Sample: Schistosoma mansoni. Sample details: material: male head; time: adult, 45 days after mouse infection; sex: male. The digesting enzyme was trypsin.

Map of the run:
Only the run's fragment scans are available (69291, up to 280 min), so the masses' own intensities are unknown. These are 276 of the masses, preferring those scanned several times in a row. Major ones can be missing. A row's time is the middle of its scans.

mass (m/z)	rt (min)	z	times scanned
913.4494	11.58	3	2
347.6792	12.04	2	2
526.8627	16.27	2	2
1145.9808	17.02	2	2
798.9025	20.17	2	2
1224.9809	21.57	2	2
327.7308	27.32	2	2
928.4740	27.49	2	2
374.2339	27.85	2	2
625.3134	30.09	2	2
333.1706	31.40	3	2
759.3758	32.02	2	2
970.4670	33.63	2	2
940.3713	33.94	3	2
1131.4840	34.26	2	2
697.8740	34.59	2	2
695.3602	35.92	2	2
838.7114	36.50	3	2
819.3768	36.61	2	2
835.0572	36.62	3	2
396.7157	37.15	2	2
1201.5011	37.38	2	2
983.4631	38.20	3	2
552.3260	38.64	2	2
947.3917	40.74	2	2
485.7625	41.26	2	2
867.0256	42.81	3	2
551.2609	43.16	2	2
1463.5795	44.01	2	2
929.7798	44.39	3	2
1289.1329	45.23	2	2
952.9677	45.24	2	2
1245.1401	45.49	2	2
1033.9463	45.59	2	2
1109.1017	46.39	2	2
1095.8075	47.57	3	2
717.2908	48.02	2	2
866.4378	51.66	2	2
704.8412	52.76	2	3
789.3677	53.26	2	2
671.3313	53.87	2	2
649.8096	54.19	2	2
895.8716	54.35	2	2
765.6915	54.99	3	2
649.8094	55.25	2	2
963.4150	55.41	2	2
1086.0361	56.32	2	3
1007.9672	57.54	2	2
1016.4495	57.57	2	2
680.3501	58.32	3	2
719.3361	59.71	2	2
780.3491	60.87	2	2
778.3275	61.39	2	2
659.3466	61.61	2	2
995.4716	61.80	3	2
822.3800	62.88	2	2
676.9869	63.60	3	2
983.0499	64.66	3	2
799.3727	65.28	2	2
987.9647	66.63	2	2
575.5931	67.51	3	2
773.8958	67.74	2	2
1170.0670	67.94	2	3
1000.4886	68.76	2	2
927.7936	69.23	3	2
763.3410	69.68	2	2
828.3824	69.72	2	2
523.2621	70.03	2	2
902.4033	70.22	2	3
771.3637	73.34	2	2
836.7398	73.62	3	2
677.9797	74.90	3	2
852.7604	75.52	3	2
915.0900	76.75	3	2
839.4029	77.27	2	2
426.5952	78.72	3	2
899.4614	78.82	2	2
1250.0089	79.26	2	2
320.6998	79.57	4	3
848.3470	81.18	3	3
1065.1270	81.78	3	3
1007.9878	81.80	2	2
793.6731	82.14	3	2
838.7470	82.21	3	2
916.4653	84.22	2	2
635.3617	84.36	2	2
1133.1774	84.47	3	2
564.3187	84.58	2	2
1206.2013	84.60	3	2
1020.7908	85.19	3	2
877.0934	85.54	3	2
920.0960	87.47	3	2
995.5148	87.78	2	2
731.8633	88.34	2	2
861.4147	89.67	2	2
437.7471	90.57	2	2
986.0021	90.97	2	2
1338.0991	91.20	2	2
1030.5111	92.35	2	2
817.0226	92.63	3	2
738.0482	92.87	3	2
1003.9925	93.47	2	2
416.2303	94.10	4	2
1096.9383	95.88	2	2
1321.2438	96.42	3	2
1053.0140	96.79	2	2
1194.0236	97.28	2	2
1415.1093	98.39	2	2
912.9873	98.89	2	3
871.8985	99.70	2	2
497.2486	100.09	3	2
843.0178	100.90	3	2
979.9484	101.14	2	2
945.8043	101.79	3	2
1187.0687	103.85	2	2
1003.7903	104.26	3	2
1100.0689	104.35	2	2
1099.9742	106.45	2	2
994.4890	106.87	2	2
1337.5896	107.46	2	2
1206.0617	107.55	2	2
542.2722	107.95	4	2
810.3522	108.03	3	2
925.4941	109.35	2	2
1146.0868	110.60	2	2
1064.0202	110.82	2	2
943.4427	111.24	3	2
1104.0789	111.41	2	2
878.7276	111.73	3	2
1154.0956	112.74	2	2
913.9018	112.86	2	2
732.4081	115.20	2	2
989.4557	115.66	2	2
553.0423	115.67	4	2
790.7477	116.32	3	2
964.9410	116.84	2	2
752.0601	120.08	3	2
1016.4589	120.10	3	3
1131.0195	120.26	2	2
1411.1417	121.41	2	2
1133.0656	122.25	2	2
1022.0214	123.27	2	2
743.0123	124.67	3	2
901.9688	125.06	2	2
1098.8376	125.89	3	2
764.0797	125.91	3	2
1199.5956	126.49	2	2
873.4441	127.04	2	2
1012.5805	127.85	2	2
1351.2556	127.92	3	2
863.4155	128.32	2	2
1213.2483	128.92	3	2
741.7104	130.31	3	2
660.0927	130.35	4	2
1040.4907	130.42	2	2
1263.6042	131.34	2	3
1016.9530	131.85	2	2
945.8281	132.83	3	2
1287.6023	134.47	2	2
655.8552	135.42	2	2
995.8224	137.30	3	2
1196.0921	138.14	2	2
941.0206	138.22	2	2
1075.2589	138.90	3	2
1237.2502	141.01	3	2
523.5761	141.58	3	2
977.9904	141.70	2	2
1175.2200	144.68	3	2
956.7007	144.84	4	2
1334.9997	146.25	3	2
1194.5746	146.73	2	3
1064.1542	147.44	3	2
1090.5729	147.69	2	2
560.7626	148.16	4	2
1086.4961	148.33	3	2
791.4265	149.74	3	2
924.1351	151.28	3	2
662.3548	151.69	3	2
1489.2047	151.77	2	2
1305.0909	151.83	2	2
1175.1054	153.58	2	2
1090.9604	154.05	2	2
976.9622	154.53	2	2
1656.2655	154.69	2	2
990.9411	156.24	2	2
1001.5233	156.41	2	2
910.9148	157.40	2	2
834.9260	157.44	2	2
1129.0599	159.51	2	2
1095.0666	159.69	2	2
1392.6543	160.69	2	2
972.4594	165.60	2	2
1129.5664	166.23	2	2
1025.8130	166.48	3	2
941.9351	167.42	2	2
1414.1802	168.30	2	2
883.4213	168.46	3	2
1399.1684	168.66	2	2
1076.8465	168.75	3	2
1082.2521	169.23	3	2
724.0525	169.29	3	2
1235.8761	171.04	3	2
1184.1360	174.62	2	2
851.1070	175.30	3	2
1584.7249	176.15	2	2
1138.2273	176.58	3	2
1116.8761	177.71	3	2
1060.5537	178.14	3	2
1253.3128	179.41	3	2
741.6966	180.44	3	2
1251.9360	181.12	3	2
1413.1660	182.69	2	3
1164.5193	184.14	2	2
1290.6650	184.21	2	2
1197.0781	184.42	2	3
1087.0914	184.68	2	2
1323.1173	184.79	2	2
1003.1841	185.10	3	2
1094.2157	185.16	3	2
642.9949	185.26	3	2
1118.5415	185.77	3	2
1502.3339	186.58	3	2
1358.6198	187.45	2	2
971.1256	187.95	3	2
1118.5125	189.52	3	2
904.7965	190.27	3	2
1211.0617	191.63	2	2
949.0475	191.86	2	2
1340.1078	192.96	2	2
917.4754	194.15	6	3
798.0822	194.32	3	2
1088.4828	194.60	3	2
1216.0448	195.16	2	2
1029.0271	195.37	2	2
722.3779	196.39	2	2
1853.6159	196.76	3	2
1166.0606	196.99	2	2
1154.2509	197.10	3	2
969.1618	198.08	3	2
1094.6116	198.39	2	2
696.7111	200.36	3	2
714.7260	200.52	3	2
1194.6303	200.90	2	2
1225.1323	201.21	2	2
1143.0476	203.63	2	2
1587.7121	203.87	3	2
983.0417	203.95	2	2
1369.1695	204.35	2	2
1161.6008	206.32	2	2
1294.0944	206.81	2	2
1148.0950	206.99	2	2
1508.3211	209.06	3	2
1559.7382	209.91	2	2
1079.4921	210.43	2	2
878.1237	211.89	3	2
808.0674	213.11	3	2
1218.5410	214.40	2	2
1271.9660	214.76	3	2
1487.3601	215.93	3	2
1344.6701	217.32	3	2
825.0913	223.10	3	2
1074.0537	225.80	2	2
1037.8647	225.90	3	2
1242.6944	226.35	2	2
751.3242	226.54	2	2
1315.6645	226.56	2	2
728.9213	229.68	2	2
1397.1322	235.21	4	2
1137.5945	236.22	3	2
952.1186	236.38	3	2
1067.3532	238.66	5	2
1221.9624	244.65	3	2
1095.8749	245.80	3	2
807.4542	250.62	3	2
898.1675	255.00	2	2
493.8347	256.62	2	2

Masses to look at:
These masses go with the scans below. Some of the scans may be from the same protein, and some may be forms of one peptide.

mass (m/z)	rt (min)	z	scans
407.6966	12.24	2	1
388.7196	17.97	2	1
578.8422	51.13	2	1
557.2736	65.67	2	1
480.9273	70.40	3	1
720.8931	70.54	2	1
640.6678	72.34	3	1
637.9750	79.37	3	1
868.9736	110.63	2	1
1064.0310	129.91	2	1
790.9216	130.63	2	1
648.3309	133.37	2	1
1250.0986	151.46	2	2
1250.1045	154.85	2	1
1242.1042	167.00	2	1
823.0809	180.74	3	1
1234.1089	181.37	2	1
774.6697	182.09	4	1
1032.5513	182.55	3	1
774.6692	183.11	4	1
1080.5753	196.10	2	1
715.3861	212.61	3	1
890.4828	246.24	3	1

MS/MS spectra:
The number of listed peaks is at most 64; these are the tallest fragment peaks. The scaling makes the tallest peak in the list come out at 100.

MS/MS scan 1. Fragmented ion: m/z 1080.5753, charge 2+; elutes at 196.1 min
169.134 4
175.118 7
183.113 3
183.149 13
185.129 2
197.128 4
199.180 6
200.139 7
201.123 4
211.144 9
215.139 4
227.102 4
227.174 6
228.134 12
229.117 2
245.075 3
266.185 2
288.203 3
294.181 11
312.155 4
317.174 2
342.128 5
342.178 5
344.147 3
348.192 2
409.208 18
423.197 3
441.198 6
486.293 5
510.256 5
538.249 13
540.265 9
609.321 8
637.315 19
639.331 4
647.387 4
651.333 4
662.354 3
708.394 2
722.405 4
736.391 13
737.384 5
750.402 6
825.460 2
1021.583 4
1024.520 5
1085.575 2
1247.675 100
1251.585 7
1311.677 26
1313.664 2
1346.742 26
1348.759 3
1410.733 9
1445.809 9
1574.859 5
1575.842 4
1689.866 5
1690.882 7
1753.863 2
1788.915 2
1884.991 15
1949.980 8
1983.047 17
Candidate: LPPVDEVVPEIM[Oxidation]VAYFGLR - 0.99
Peak identities: 175.118: y1 | 288.203: y2 | 825.460: y7 | 1085.575: y9 | 1311.677: y11 | 1410.733: y12 | 211.144: b2 | 651.333: b6 | 750.402: b7 | 1021.583: y9-CH4SO | 1247.675: y11-CH4SO | 1346.742: y12-CH4SO | 1445.809: y13-CH4SO | 1574.859: y14-CH4SO | 1983.047: y18-CH4SO | 183.149: a2 | 722.405: a7

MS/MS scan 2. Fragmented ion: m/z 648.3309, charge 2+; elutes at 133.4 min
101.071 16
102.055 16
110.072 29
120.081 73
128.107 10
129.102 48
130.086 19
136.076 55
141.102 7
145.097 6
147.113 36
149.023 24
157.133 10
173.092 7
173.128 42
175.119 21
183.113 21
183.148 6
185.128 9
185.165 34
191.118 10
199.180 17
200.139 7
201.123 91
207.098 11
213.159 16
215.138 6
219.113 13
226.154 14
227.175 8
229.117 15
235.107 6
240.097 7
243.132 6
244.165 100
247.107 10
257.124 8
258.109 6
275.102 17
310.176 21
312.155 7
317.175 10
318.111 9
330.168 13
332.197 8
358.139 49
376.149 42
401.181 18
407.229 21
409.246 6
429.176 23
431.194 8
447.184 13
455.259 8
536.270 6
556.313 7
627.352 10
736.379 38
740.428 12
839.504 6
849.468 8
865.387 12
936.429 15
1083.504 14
Candidate: [Gln->pyro-Glu]-QYTALSIEYPK - 0.99
Peak identities: 147.113: y1 | 244.165: y2 | 407.229: y3 | 536.270: y4 | 736.379: y6 | 849.468: y7 | 275.102: b2 | 376.149: b3 | 447.184: b4 | 129.102: y1-H2O | 130.086: y1-NH3 | 226.154: y2-H2O | 358.139: b3-H2O | 429.176: b4-H2O | 247.107: a2 | 101.071: immonium Q | 102.055: immonium E | 136.076: immonium Y
Looks chimeric with: VTEQVLAFVYK (2+, m/z 648.86): 201.123: b2 | 310.176: y2 | 409.246: y3 | 556.313: y4 | 627.352: y5 | 740.428: y6 | 839.504: y7

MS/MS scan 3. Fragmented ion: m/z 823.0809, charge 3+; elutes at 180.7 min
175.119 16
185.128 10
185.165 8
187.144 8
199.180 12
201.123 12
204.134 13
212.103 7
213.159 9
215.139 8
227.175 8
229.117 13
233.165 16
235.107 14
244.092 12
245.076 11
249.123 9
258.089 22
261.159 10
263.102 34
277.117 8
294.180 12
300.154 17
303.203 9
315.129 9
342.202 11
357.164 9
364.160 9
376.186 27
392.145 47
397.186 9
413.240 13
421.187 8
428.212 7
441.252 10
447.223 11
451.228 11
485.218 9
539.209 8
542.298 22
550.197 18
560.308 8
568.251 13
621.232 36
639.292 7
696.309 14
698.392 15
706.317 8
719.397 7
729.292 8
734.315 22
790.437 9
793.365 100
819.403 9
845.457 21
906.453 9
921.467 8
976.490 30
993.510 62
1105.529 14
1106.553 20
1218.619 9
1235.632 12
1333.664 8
Candidate: LFDLVVMPGGMGGSNAMASSELVGK - 0.90
Peak identities: 204.134: y2 | 303.203: y3 | 719.397: y7 | 790.437: y8 | 921.467: y9 | 1106.553: y11 | 261.159: b2 | 376.186: b3 | 233.165: a2

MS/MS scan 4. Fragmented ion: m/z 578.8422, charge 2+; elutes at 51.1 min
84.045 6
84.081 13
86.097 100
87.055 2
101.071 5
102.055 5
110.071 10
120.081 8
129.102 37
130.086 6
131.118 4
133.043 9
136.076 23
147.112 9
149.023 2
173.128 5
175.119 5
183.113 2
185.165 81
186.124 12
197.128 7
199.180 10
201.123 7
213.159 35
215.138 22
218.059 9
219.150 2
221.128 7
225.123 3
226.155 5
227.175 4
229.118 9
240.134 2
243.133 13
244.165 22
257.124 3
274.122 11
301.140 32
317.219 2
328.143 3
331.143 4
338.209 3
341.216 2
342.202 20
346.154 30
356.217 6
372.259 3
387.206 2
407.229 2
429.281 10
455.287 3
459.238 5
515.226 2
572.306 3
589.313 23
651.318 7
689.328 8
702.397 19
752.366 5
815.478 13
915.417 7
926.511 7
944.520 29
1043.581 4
Candidate: LVELLC[Carbamidomethyl]GKPK - 0.99
Peak identities: 147.112: y1 | 244.165: y2 | 372.259: y3 | 429.281: y4 | 589.313: y5 | 702.397: y6 | 815.478: y7 | 944.520: y8 | 1043.581: y9 | 213.159: b2 | 342.202: b3 | 455.287: b4 | 129.102: y1-H2O | 130.086: y1-NH3 | 226.155: y2-H2O | 926.511: y8-H2O | 185.165: a2 | 186.124: GK internal | 199.180: LL-CO internal | 201.123: VE-CO internal | 215.138: EL-CO internal | 218.059: C[Carbamidomethyl]G internal | 225.123: EL-H2O internal | 227.175: LL internal | 229.118: VE internal | 243.133: EL internal | 274.122: LC[Carbamidomethyl] internal | 331.143: LC[Carbamidomethyl]G internal | 338.209: ELL-H2O internal | 346.154: C[Carbamidomethyl]GK internal | 356.217: ELL internal | 387.206: LLC[Carbamidomethyl] internal | 459.238: LC[Carbamidomethyl]GK internal | 84.045: immonium E-H2O | 84.081: immonium K-NH3 | 86.097: immonium L/I | 102.055: immonium E | 133.043: immonium C(cam)

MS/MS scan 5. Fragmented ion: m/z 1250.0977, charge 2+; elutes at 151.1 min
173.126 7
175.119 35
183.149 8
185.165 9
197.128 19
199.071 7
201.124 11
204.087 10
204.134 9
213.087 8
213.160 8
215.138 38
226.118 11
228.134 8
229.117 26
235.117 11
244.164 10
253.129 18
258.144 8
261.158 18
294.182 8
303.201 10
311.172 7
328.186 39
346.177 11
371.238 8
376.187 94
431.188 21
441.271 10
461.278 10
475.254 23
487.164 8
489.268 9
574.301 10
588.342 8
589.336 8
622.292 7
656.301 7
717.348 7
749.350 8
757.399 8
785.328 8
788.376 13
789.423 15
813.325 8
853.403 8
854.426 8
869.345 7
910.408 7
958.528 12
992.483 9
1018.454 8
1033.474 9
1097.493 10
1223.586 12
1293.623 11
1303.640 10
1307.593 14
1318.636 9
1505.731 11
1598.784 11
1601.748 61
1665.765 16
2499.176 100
Relative to scan 3, the neutral mass is about 31.96 Da heavier. Shared peaks include scan 3's b2, b3, y2 and y3.
Candidate: LFDLVVM[Oxidation]PGGMGGSNAM[Oxidation]ASSELVGK - 0.55; or LFDLVVM[Oxidation]PGGM[Oxidation]GGSNAMASSELVGK - 0.35
Peak identities (first sequence): 204.134: y2 | 303.201: y3 | 1665.765: y18 | 261.158: b2 | 376.187: b3 | 489.268: b4 | 588.342: b5 | 1601.748: y18-CH4SO | 461.278: a4 | 2499.176: precursor

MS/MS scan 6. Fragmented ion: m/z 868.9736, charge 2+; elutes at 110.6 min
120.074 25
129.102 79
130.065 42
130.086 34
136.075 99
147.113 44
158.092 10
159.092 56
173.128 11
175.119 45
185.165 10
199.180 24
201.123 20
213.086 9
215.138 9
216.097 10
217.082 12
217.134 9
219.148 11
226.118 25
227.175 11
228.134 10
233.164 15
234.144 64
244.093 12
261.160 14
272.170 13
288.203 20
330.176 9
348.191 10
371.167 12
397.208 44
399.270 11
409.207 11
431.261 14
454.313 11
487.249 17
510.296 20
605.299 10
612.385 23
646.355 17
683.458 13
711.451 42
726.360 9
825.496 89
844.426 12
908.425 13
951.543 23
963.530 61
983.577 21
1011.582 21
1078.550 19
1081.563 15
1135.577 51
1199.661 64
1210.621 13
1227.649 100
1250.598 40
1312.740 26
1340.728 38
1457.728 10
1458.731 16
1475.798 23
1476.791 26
Candidate: RVVVSAVNWSELYSK - 0.99
Peak identities: 147.113: y1 | 234.144: y2 | 397.208: y3 | 510.296: y4 | 726.360: y6 | 454.313: b4 | 612.385: b6 | 711.451: b7 | 825.496: b8 | 1011.582: b9 | 1227.649: b11 | 1340.728: b12 | 129.102: y1-H2O | 130.086: y1-NH3 | 1081.563: b10-NH3 | 1210.621: b11-NH3 | 683.458: a7 | 983.577: a9 | 1199.661: a11 | 1312.740: a12 | 217.082: SE internal | 136.075: immonium Y | 159.092: immonium W

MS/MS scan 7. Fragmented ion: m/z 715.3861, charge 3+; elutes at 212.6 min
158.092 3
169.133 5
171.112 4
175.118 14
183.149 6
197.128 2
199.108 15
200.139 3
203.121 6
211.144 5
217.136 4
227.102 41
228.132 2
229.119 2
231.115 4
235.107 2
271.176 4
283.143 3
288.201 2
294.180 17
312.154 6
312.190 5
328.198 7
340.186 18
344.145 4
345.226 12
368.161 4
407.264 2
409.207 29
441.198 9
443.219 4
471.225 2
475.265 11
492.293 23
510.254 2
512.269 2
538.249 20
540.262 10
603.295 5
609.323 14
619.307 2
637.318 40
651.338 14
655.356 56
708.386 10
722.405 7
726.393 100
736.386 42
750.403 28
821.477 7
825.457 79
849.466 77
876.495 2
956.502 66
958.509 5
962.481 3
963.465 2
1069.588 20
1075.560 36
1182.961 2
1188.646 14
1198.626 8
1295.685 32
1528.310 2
Against scan 1, the neutral mass is about 16.00 Da lighter. Shared peaks include scan 1's b2, b6, b7, y1, y2 and y7. Moved by the same mass: scan 1's y9 to 1069.588, y11 to 1295.685.
Candidate: LPPVDEVVPEIMVAYFGLR - 0.99
Peak identities: 175.118: y1 | 288.201: y2 | 345.226: y3 | 492.293: y4 | 655.356: y5 | 726.393: y6 | 825.457: y7 | 956.502: y8 | 1069.588: y9 | 1198.626: y10 | 1295.685: y11 | 211.144: b2 | 407.264: b4 | 651.338: b6 | 750.403: b7 | 849.466: b8 | 1075.560: b10 | 1188.646: b11 | 158.092: y1-NH3 | 271.176: y2-NH3 | 328.198: y3-NH3 | 475.265: y4-NH3 | 958.509: y17-H2O++ | 183.149: a2 | 722.405: a7 | 821.477: a8 | 169.133: PV-CO internal | 171.112: VA internal | 197.128: PV internal | 199.108: PE-CO internal | 203.121: MV-CO internal | 227.102: PE internal | 229.119: EV internal | 231.115: MV internal | 235.107: AY internal | 294.180: PPV internal | 312.154: PVD internal | 340.186: PEI internal | 344.145: VDE internal | 368.161: YFG internal | 409.207: PPVD internal | 441.198: PVDE internal | 471.225: PEIM internal | 538.249: PPVDE internal | 540.262: PVDEV internal | 637.318: PPVDEV internal

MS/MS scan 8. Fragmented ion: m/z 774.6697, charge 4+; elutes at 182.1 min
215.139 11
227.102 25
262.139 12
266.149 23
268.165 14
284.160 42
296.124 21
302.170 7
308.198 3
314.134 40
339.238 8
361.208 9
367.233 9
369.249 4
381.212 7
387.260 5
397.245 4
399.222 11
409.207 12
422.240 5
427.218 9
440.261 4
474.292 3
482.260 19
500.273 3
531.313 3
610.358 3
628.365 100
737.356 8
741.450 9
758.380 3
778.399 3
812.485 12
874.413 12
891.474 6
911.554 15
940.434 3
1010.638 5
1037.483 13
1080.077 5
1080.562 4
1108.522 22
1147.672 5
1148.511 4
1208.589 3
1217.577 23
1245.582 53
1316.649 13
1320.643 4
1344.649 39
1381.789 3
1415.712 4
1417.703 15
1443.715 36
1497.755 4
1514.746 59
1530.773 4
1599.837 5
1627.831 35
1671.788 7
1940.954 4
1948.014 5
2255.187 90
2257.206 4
Candidate: ITSLPESLPPINWEHYAHVVAIPGLVDK - 0.99
Peak identities: 262.139: y2 | 361.208: y3 | 474.292: y4 | 531.313: y5 | 628.365: y6 | 741.450: y7 | 812.485: y8 | 911.554: y9 | 1147.672: y11 | 1381.789: y13 | 1948.014: y17 | 2255.187: y20 | 215.139: b2 | 302.170: b3 | 610.358: y6-H2O | 284.160: b3-H2O | 397.245: b4-H2O | 268.165: IPG internal | 296.124: PES-H2O internal | 308.198: LPP internal | 314.134: PES internal | 367.233: PGLV internal | 399.222: TSLP internal | 422.240: PPIN internal | 427.218: SLPE internal | 482.260: PGLVD internal | 737.356: PPINWE internal

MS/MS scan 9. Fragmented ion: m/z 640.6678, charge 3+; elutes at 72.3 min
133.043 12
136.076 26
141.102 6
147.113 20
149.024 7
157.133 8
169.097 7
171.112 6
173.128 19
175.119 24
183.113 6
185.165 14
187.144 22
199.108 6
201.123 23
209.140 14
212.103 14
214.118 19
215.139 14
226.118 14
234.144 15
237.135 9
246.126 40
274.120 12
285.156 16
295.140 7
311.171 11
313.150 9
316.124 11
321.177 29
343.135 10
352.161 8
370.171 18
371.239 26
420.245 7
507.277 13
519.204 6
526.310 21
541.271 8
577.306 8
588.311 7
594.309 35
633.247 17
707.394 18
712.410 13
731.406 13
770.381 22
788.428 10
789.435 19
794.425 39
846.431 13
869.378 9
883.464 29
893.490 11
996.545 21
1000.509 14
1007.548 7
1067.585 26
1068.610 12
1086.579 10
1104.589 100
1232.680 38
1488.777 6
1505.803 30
Candidate: GSNGVC[Carbamidomethyl]IKPNVSLSSVSSK - 0.99
Peak identities: 147.113: y1 | 234.144: y2 | 321.177: y3 | 420.245: y4 | 507.277: y5 | 594.309: y6 | 707.394: y7 | 794.425: y8 | 893.490: y9 | 1104.589: y11 | 1232.680: y12 | 1505.803: y14 | 316.124: b4 | 1086.579: y11-H2O | 1488.777: y14-NH3 | 311.171: PNV internal | 133.043: immonium C(cam)

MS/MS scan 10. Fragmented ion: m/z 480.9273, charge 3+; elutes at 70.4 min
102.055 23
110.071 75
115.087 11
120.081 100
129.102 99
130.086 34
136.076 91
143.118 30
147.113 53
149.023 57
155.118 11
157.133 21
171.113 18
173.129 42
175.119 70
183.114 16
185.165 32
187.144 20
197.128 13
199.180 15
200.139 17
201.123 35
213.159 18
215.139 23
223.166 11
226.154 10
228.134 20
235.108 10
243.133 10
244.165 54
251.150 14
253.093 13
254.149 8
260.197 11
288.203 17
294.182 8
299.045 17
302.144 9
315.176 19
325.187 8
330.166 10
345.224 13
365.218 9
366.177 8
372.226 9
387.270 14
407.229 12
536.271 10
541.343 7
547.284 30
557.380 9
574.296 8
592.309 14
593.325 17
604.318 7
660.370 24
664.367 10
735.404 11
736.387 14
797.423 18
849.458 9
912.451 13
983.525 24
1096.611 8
Relative to scan 2, this peptide measures about 145.11 Da heavier. Recurring here: scan 2's y1, y2, y3, y4 and y6. Moved by the same mass: scan 2's b4 to 592.309 (b5 here).
Candidate: KQYTALSIEYPK - 0.99
Peak identities: 147.113: y1 | 244.165: y2 | 407.229: y3 | 536.271: y4 | 736.387: y6 | 592.309: b5 | 129.102: y1-H2O | 130.086: y1-NH3 | 226.154: y2-H2O | 120.081: b2-H2O++ | 574.296: b5-H2O | 330.166: SIE internal | 102.055: immonium E | 136.076: immonium Y
Looks chimeric with: ESVTLDHISDVAR (3+, m/z 481.25): 175.119: y1 | 345.224: y3 | 547.284: y5 | 660.370: y6 | 797.423: y7 | 912.451: y8

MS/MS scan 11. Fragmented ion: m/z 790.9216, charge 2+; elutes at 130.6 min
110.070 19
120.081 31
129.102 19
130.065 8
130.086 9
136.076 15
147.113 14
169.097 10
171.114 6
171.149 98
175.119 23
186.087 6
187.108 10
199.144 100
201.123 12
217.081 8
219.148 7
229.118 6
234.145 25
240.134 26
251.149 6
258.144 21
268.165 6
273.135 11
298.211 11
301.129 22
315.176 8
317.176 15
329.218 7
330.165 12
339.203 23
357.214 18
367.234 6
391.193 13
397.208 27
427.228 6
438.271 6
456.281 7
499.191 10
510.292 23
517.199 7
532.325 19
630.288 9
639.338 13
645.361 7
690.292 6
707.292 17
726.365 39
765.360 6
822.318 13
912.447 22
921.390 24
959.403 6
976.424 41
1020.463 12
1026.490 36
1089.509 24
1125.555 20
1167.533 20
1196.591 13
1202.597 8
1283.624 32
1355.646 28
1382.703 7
Against scan 6, this peptide measures about 156.10 Da lighter. The peaks in common include that scan's y1, y2, y3, y4 and y6. Shifted by that mass: scan 6's b4 to 298.211 (b3 here), b6 to 456.281 (b5 here).
Candidate: VVVSAVNWSELYSK - 0.99
Peak identities: 147.113: y1 | 234.145: y2 | 397.208: y3 | 510.292: y4 | 639.338: y5 | 726.365: y6 | 912.447: y7 | 1026.490: y8 | 1125.555: y9 | 1196.591: y10 | 1283.624: y11 | 1382.703: y12 | 199.144: b2 | 298.211: b3 | 456.281: b5 | 129.102: y1-H2O | 130.086: y1-NH3 | 367.234: b4-H2O | 438.271: b5-H2O | 171.149: a2 | 169.097: VS-H2O internal | 171.114: AV internal | 187.108: VS internal | 217.081: SE internal | 240.134: VSA-H2O internal | 258.144: VSA internal | 273.135: NW-CO internal | 301.129: NW internal | 330.165: SEL internal | 357.214: VVSA internal | 136.076: immonium Y

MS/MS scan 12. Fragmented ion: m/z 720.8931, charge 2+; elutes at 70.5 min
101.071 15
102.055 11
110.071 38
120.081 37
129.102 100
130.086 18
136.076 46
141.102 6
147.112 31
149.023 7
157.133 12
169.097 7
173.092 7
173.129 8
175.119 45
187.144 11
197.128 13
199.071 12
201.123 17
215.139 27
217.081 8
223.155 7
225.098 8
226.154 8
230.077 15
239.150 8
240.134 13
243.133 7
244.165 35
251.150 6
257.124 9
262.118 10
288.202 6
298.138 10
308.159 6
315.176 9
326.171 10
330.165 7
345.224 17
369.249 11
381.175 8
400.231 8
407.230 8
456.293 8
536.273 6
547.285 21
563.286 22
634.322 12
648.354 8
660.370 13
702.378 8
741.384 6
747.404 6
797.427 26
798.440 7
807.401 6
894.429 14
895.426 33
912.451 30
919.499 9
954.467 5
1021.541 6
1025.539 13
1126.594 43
The same neutral mass as scan 10, at another charge and at about the same time. Recurring here: that scan's y1, y2, y3 and y4.
Candidate: KQYTALSIEYPK - 0.90
Peak identities: 147.112: y1 | 244.165: y2 | 407.230: y3 | 536.273: y4 | 1021.541: y9 | 129.102: y1-H2O | 130.086: y1-NH3 | 226.154: y2-H2O | 239.150: b2-H2O | 240.134: b2-NH3 | 101.071: immonium Q | 102.055: immonium E | 136.076: immonium Y

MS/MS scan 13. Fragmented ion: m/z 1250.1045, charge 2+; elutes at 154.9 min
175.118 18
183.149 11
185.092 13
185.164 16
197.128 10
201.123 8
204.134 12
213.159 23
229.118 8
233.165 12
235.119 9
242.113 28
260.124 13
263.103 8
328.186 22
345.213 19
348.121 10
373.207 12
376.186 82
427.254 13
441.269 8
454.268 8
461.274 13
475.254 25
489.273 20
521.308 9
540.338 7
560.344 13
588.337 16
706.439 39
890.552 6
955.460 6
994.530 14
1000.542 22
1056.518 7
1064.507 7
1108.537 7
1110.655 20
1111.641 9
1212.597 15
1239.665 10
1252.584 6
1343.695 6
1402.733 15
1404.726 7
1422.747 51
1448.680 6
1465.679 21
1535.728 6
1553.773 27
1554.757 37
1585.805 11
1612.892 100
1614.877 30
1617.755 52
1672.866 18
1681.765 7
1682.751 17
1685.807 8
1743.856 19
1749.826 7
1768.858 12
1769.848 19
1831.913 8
Candidate: LFDLVVMPGGM[Oxidation]GGSNAM[Oxidation]ASSELVGK - 0.40; or LFDLVVM[Oxidation]PGGMGGSNAM[Oxidation]ASSELVGK - 0.10; or LFDLVVM[Oxidation]PGGM[Oxidation]GGSNAMASSELVGK - 0.05; or none of these - 0.45
Peak identities (first sequence): 204.134: y2 | 1681.765: y18 | 376.186: b3 | 489.273: b4 | 588.337: b5 | 1617.755: y18-CH4SO | 233.165: a2 | 461.274: a4 | 560.344: a5

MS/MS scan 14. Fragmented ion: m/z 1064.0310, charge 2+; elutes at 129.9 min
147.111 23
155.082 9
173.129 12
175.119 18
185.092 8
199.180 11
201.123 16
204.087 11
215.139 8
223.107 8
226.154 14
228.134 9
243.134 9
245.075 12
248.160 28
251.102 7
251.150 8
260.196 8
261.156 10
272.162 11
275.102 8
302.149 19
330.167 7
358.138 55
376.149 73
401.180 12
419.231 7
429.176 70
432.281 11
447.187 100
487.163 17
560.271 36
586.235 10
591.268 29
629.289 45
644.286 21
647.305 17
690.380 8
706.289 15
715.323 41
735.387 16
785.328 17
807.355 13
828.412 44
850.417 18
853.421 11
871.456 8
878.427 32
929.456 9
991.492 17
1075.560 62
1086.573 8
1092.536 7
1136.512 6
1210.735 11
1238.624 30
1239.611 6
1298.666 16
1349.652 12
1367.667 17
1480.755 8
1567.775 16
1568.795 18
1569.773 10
Relative to scan 2, the neutral mass is about 831.40 Da heavier. Shared peaks include that scan's b2, b3, b4 and y1. Moved by the same mass: that scan's y2 to 1075.560 (y10 here), y3 to 1238.624 (y11 here), y4 to 1367.667 (y12 here), y6 to 1567.775 (y14 here).
Candidate: [Gln->pyro-Glu]-QYTALSIEYPKDTSDAITK - 0.99
Peak identities: 147.111: y1 | 248.160: y2 | 432.281: y4 | 735.387: y7 | 850.417: y8 | 1075.560: y10 | 1238.624: y11 | 1367.667: y12 | 1480.755: y13 | 1567.775: y14 | 275.102: b2 | 376.149: b3 | 447.187: b4 | 560.271: b5 | 647.305: b6 | 1349.652: y12-H2O | 358.138: b3-H2O | 429.176: b4-H2O | 629.289: b6-H2O | 173.129: LS-CO internal | 201.123: LS internal | 215.139: IT internal | 226.154: PK internal | 243.134: IE internal | 272.162: ALS internal | 330.167: SIE internal | 644.286: PKDTSD internal

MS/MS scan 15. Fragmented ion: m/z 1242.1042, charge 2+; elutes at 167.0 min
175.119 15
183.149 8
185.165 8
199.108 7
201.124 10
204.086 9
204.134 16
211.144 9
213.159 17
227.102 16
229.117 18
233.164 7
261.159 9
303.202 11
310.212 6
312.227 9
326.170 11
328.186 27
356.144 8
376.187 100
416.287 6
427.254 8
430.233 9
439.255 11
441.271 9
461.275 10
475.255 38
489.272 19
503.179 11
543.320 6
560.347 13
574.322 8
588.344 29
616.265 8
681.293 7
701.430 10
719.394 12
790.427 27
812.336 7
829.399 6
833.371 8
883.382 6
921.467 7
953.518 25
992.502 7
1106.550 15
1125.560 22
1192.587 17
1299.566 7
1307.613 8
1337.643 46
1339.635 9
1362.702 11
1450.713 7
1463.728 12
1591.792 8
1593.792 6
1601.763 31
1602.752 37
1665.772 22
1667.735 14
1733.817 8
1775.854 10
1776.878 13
Against scan 3, this peptide measures about 15.97 Da heavier. The peaks in common include that scan's b2, b3, y2, y3, y7, y8, y9 and y11.
Candidate: LFDLVVMPGGM[Oxidation]GGSNAMASSELVGK - 0.95
Peak identities: 204.134: y2 | 303.202: y3 | 416.287: y4 | 719.394: y7 | 790.427: y8 | 921.467: y9 | 992.502: y10 | 1106.550: y11 | 1307.613: y14 | 1665.772: y18 | 833.371: y18++ | 261.159: b2 | 376.187: b3 | 489.272: b4 | 588.344: b5 | 1601.763: y18-CH4SO | 233.164: a2 | 461.275: a4 | 560.347: a5 | 312.227: LVV internal | 328.186: DLV internal | 427.254: DLVV internal | 475.255: FDLV internal

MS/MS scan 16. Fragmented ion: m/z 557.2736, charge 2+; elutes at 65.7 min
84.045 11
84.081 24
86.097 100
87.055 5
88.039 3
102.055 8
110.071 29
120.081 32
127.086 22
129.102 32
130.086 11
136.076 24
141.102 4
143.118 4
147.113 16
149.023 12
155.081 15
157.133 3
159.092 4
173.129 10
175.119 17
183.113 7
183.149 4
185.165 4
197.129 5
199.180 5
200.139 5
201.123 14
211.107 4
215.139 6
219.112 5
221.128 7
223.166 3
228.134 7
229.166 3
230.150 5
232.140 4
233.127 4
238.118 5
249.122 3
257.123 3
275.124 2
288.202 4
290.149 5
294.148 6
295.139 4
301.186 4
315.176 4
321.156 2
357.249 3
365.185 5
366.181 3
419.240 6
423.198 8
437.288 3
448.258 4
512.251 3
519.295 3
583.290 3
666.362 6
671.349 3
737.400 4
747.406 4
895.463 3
Candidate: GPGTAFAFAM[Oxidation]K - 0.99
Peak identities: 147.113: y1 | 294.148: y2 | 365.185: y3 | 512.251: y4 | 583.290: y5 | 155.081: b2 | 129.102: y1-H2O | 130.086: y1-NH3 | 230.150: y2-CH4SO | 301.186: y3-CH4SO | 448.258: y4-CH4SO | 519.295: y5-CH4SO | 666.362: y6-CH4SO | 737.400: y7-CH4SO | 895.463: y9-CH4SO | 295.139: b4-H2O | 366.181: b5-H2O | 127.086: a2 | 290.149: AFA internal | 84.081: immonium K-NH3 | 120.081: immonium F

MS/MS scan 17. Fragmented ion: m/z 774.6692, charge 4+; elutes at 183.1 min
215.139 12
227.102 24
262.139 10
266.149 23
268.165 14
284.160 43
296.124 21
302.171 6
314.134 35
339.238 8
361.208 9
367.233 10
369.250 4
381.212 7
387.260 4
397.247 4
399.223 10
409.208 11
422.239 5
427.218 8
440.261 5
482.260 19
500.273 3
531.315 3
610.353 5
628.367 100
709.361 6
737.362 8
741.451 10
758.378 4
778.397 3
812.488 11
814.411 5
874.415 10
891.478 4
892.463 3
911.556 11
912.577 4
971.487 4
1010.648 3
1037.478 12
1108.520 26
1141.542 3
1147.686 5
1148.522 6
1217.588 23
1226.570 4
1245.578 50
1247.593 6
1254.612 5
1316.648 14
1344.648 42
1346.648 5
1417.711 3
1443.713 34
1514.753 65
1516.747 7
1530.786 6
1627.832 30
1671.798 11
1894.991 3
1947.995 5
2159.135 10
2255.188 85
The same precursor as scan 8. Recurring here: scan 8's y5, y6, y7, y8, y9, y11, y17 and y20.
Candidate: ITSLPESLPPINWEHYAHVVAIPGLVDK - 0.90
Peak identities: 262.139: y2 | 361.208: y3 | 531.315: y5 | 628.367: y6 | 741.451: y7 | 812.488: y8 | 911.556: y9 | 1147.686: y11 | 1947.995: y17 | 2255.188: y20 | 215.139: b2 | 302.171: b3 | 610.353: y6-H2O | 284.160: b3-H2O | 397.247: b4-H2O | 268.165: IPG internal | 296.124: PES-H2O internal | 314.134: PES internal | 367.233: PGLV internal | 399.223: TSLP internal | 422.239: PPIN internal | 427.218: SLPE internal | 482.260: PGLVD internal | 737.362: PPINWE internal

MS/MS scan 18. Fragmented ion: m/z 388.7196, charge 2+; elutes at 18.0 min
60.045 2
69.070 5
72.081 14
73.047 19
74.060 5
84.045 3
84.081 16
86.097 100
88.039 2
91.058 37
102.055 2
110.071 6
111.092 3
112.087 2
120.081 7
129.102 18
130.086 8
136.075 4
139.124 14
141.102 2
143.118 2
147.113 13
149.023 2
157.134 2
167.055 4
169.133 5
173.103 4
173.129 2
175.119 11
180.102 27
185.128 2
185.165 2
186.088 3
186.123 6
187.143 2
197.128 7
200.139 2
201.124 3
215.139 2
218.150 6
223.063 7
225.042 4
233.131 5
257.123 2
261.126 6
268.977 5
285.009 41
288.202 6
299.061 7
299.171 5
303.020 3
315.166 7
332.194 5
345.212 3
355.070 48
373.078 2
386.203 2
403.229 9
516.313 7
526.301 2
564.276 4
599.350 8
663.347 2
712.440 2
Candidate: IM[Oxidation]IANAK - 0.99
Peak identities: 147.113: y1 | 218.150: y2 | 332.194: y3 | 403.229: y4 | 516.313: y5 | 663.347: y6 | 261.126: b2 | 129.102: y1-H2O | 130.086: y1-NH3 | 200.139: y2-H2O | 201.124: y2-NH3 | 315.166: y3-NH3 | 386.203: y4-NH3 | 599.350: y6-CH4SO | 197.128: b2-CH4SO | 233.131: a2 | 257.123: ANA internal | 299.171: IAN internal | 84.081: immonium K-NH3 | 86.097: immonium L/I

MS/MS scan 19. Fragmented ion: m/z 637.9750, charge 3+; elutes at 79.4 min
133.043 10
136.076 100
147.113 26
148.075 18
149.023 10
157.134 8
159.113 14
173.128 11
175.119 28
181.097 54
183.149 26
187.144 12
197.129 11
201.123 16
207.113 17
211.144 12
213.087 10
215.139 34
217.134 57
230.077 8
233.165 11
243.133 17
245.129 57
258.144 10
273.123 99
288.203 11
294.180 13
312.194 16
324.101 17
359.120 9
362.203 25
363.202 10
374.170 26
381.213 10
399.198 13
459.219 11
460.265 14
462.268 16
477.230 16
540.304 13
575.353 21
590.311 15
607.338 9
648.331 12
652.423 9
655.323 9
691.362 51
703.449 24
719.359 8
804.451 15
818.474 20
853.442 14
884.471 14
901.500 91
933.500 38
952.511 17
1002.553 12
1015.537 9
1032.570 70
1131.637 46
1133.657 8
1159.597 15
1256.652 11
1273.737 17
Candidate: YC[Carbamidomethyl]EDNVVVDDKLVTSR - 0.99
Peak identities: 175.119: y1 | 363.202: y3 | 462.268: y4 | 575.353: y5 | 703.449: y6 | 818.474: y7 | 933.500: y8 | 1032.570: y9 | 1131.637: y10 | 324.101: b2 | 1015.537: y9-NH3 | 607.338: y11-NH3++ | 359.120: EDN internal | 133.043: immonium C(cam) | 136.076: immonium Y

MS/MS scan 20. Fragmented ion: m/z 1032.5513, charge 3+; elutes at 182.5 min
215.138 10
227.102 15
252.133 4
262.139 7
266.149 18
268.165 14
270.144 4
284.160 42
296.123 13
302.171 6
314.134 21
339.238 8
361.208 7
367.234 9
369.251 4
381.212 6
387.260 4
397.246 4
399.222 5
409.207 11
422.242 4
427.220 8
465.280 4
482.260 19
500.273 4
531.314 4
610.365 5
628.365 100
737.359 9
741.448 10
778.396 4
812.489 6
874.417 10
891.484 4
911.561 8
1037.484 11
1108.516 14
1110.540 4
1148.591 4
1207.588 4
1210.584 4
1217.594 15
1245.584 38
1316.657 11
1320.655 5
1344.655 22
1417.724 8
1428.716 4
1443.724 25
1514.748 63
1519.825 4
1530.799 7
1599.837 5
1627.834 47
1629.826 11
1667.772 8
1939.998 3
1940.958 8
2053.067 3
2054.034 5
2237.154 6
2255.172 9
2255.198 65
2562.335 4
The same neutral mass as scan 17, at another charge. Shared peaks include scan 17's y2, y3, y5, y6, y7, y8, y9 and y20.
Candidate: ITSLPESLPPINWEHYAHVVAIPGLVDK - 0.90
Peak identities: 262.139: y2 | 361.208: y3 | 531.314: y5 | 628.365: y6 | 741.448: y7 | 812.489: y8 | 911.561: y9 | 2255.198: y20 | 215.138: b2 | 302.171: b3 | 284.160: b3-H2O | 397.246: b4-H2O | 268.165: IPG internal | 296.123: PES-H2O internal | 314.134: PES internal | 367.234: PGLV internal | 399.222: TSLP internal | 422.242: PPIN internal | 427.220: SLPE internal | 482.260: PGLVD internal | 737.359: PPINWE internal

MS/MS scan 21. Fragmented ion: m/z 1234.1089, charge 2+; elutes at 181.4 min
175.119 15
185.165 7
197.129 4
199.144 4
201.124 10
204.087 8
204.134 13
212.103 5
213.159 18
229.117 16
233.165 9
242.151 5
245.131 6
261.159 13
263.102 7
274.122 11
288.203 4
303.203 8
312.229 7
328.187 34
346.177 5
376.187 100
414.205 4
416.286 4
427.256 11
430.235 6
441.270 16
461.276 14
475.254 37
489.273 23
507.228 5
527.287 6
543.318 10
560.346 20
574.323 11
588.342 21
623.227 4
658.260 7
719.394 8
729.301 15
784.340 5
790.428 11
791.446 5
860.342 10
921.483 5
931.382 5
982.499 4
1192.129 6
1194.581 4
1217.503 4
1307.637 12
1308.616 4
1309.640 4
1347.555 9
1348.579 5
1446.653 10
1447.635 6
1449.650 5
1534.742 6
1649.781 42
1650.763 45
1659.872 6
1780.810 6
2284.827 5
The same neutral mass as scan 3, in a different charge state. Recurring here: that scan's b2, b3, y2, y3, y7, y8 and y9.
Candidate: LFDLVVMPGGMGGSNAMASSELVGK - 0.99
Peak identities: 204.134: y2 | 303.203: y3 | 416.286: y4 | 719.394: y7 | 790.428: y8 | 921.483: y9 | 1307.637: y14 | 1649.781: y18 | 1780.810: y19 | 261.159: b2 | 376.187: b3 | 489.273: b4 | 588.342: b5 | 233.165: a2 | 461.276: a4 | 560.346: a5 | 212.103: PGG internal | 274.122: AMA internal | 312.229: LVV internal | 328.187: DLV internal | 427.256: DLVV internal | 475.254: FDLV internal

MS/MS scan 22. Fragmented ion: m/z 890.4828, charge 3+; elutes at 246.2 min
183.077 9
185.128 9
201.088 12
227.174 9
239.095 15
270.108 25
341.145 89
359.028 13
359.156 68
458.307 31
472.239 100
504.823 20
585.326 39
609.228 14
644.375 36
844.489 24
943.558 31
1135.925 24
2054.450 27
Candidate: [Acetyl]-SASALLILSEGAEEIEAVTVADVLAR - 0.90
Peak identities: 458.307: y4 | 644.375: y6 | 844.489: y8 | 943.558: y9 | 201.088: b2 | 359.156: b4 | 472.239: b5 | 585.326: b6 | 183.077: b2-H2O | 270.108: b3-H2O | 341.145: b4-H2O | 185.128: AL internal | 227.174: LL internal

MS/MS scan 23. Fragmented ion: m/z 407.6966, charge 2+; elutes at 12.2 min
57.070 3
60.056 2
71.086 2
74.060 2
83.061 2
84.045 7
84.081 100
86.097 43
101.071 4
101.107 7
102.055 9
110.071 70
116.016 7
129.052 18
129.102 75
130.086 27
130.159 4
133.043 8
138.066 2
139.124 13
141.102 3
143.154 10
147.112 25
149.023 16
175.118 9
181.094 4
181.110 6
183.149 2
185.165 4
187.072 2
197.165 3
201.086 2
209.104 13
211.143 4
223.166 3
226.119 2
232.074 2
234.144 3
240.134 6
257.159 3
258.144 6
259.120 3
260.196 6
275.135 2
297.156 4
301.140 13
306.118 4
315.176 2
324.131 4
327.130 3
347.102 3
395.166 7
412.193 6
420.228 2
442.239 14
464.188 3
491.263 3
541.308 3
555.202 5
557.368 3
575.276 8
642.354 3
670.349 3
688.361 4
Candidate: HADAC[Carbamidomethyl]LK - 0.99
Peak identities: 147.112: y1 | 260.196: y2 | 420.228: y3 | 491.263: y4 | 209.104: b2 | 324.131: b3 | 395.166: b4 | 555.202: b5 | 129.102: y1-H2O | 130.086: y1-NH3 | 306.118: b3-H2O | 181.110: a2 | 347.102: DAC[Carbamidomethyl] internal | 84.081: immonium K-NH3 | 86.097: immonium L/I | 101.107: immonium K | 110.071: immonium H | 133.043: immonium C(cam)

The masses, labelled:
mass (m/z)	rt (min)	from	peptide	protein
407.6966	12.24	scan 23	HADAC[Carbamidomethyl]LK	ATP synthase subunit d, mitochondrial (G4LYX7)
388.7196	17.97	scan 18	IM[Oxidation]IANAK	ATP synthase subunit d, mitochondrial (G4LYX7)
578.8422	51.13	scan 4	LVELLC[Carbamidomethyl]GKPK	Family C56 non-peptidase homologue (C56 family) (G4VDR4)
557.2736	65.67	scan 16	GPGTAFAFAM[Oxidation]K	Family C56 non-peptidase homologue (C56 family) (G4VDR4)
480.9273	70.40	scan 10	KQYTALSIEYPK	ATP synthase subunit d, mitochondrial (G4LYX7)
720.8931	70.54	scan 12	KQYTALSIEYPK	ATP synthase subunit d, mitochondrial (G4LYX7)
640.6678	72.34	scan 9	GSNGVC[Carbamidomethyl]IKPNVSLSSVSSK	Family C56 non-peptidase homologue (C56 family) (G4VDR4)
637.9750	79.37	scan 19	YC[Carbamidomethyl]EDNVVVDDKLVTSR	Family C56 non-peptidase homologue (C56 family) (G4VDR4)
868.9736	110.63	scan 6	RVVVSAVNWSELYSK	ATP synthase subunit d, mitochondrial (G4LYX7)
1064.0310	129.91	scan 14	[Gln->pyro-Glu]-QYTALSIEYPKDTSDAITK	ATP synthase subunit d, mitochondrial (G4LYX7)
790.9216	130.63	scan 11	VVVSAVNWSELYSK	ATP synthase subunit d, mitochondrial (G4LYX7)
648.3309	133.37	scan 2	[Gln->pyro-Glu]-QYTALSIEYPK	ATP synthase subunit d, mitochondrial (G4LYX7)
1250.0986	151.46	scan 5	LFDLVVM[Oxidation]PGGMGGSNAM[Oxidation]ASSELVGK (site uncertain)	Family C56 non-peptidase homologue (C56 family) (G4VDR4)
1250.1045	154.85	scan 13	LFDLVVMPGGM[Oxidation]GGSNAM[Oxidation]ASSELVGK (only a guess)	Family C56 non-peptidase homologue (C56 family) (G4VDR4), if the peptide is right
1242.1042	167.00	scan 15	LFDLVVMPGGM[Oxidation]GGSNAMASSELVGK	Family C56 non-peptidase homologue (C56 family) (G4VDR4)
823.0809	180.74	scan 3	LFDLVVMPGGMGGSNAMASSELVGK	Family C56 non-peptidase homologue (C56 family) (G4VDR4)
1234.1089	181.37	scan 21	LFDLVVMPGGMGGSNAMASSELVGK	Family C56 non-peptidase homologue (C56 family) (G4VDR4)
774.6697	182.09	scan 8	ITSLPESLPPINWEHYAHVVAIPGLVDK	ATP synthase subunit d, mitochondrial (G4LYX7)
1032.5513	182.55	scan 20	ITSLPESLPPINWEHYAHVVAIPGLVDK	ATP synthase subunit d, mitochondrial (G4LYX7)
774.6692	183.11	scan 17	ITSLPESLPPINWEHYAHVVAIPGLVDK	ATP synthase subunit d, mitochondrial (G4LYX7)
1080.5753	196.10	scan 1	LPPVDEVVPEIM[Oxidation]VAYFGLR	ATP synthase subunit d, mitochondrial (G4LYX7)
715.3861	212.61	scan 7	LPPVDEVVPEIMVAYFGLR	ATP synthase subunit d, mitochondrial (G4LYX7)
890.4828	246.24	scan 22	[Acetyl]-SASALLILSEGAEEIEAVTVADVLAR	Family C56 non-peptidase homologue (C56 family) (G4VDR4)

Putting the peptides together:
- Scans 1, 2, 6, 7, 8, 10, 11, 12, 14, 17, 18, 20 and 23: 9 peptides of ATP synthase subunit d, mitochondrial (G4LYX7). These scans cover residues 5-19, 42-69, 72-91, 98-104, 106-112 and 127-145 of its 176 residues.
- Scans 3, 4, 5, 9, 15, 16, 19, 21 and 22: 6 peptides of Family C56 non-peptidase homologue (C56 family) (G4VDR4). These scans cover residues 2-27, 45-88 and 136-172 of its 184 residues. Scan 13 may belong here too.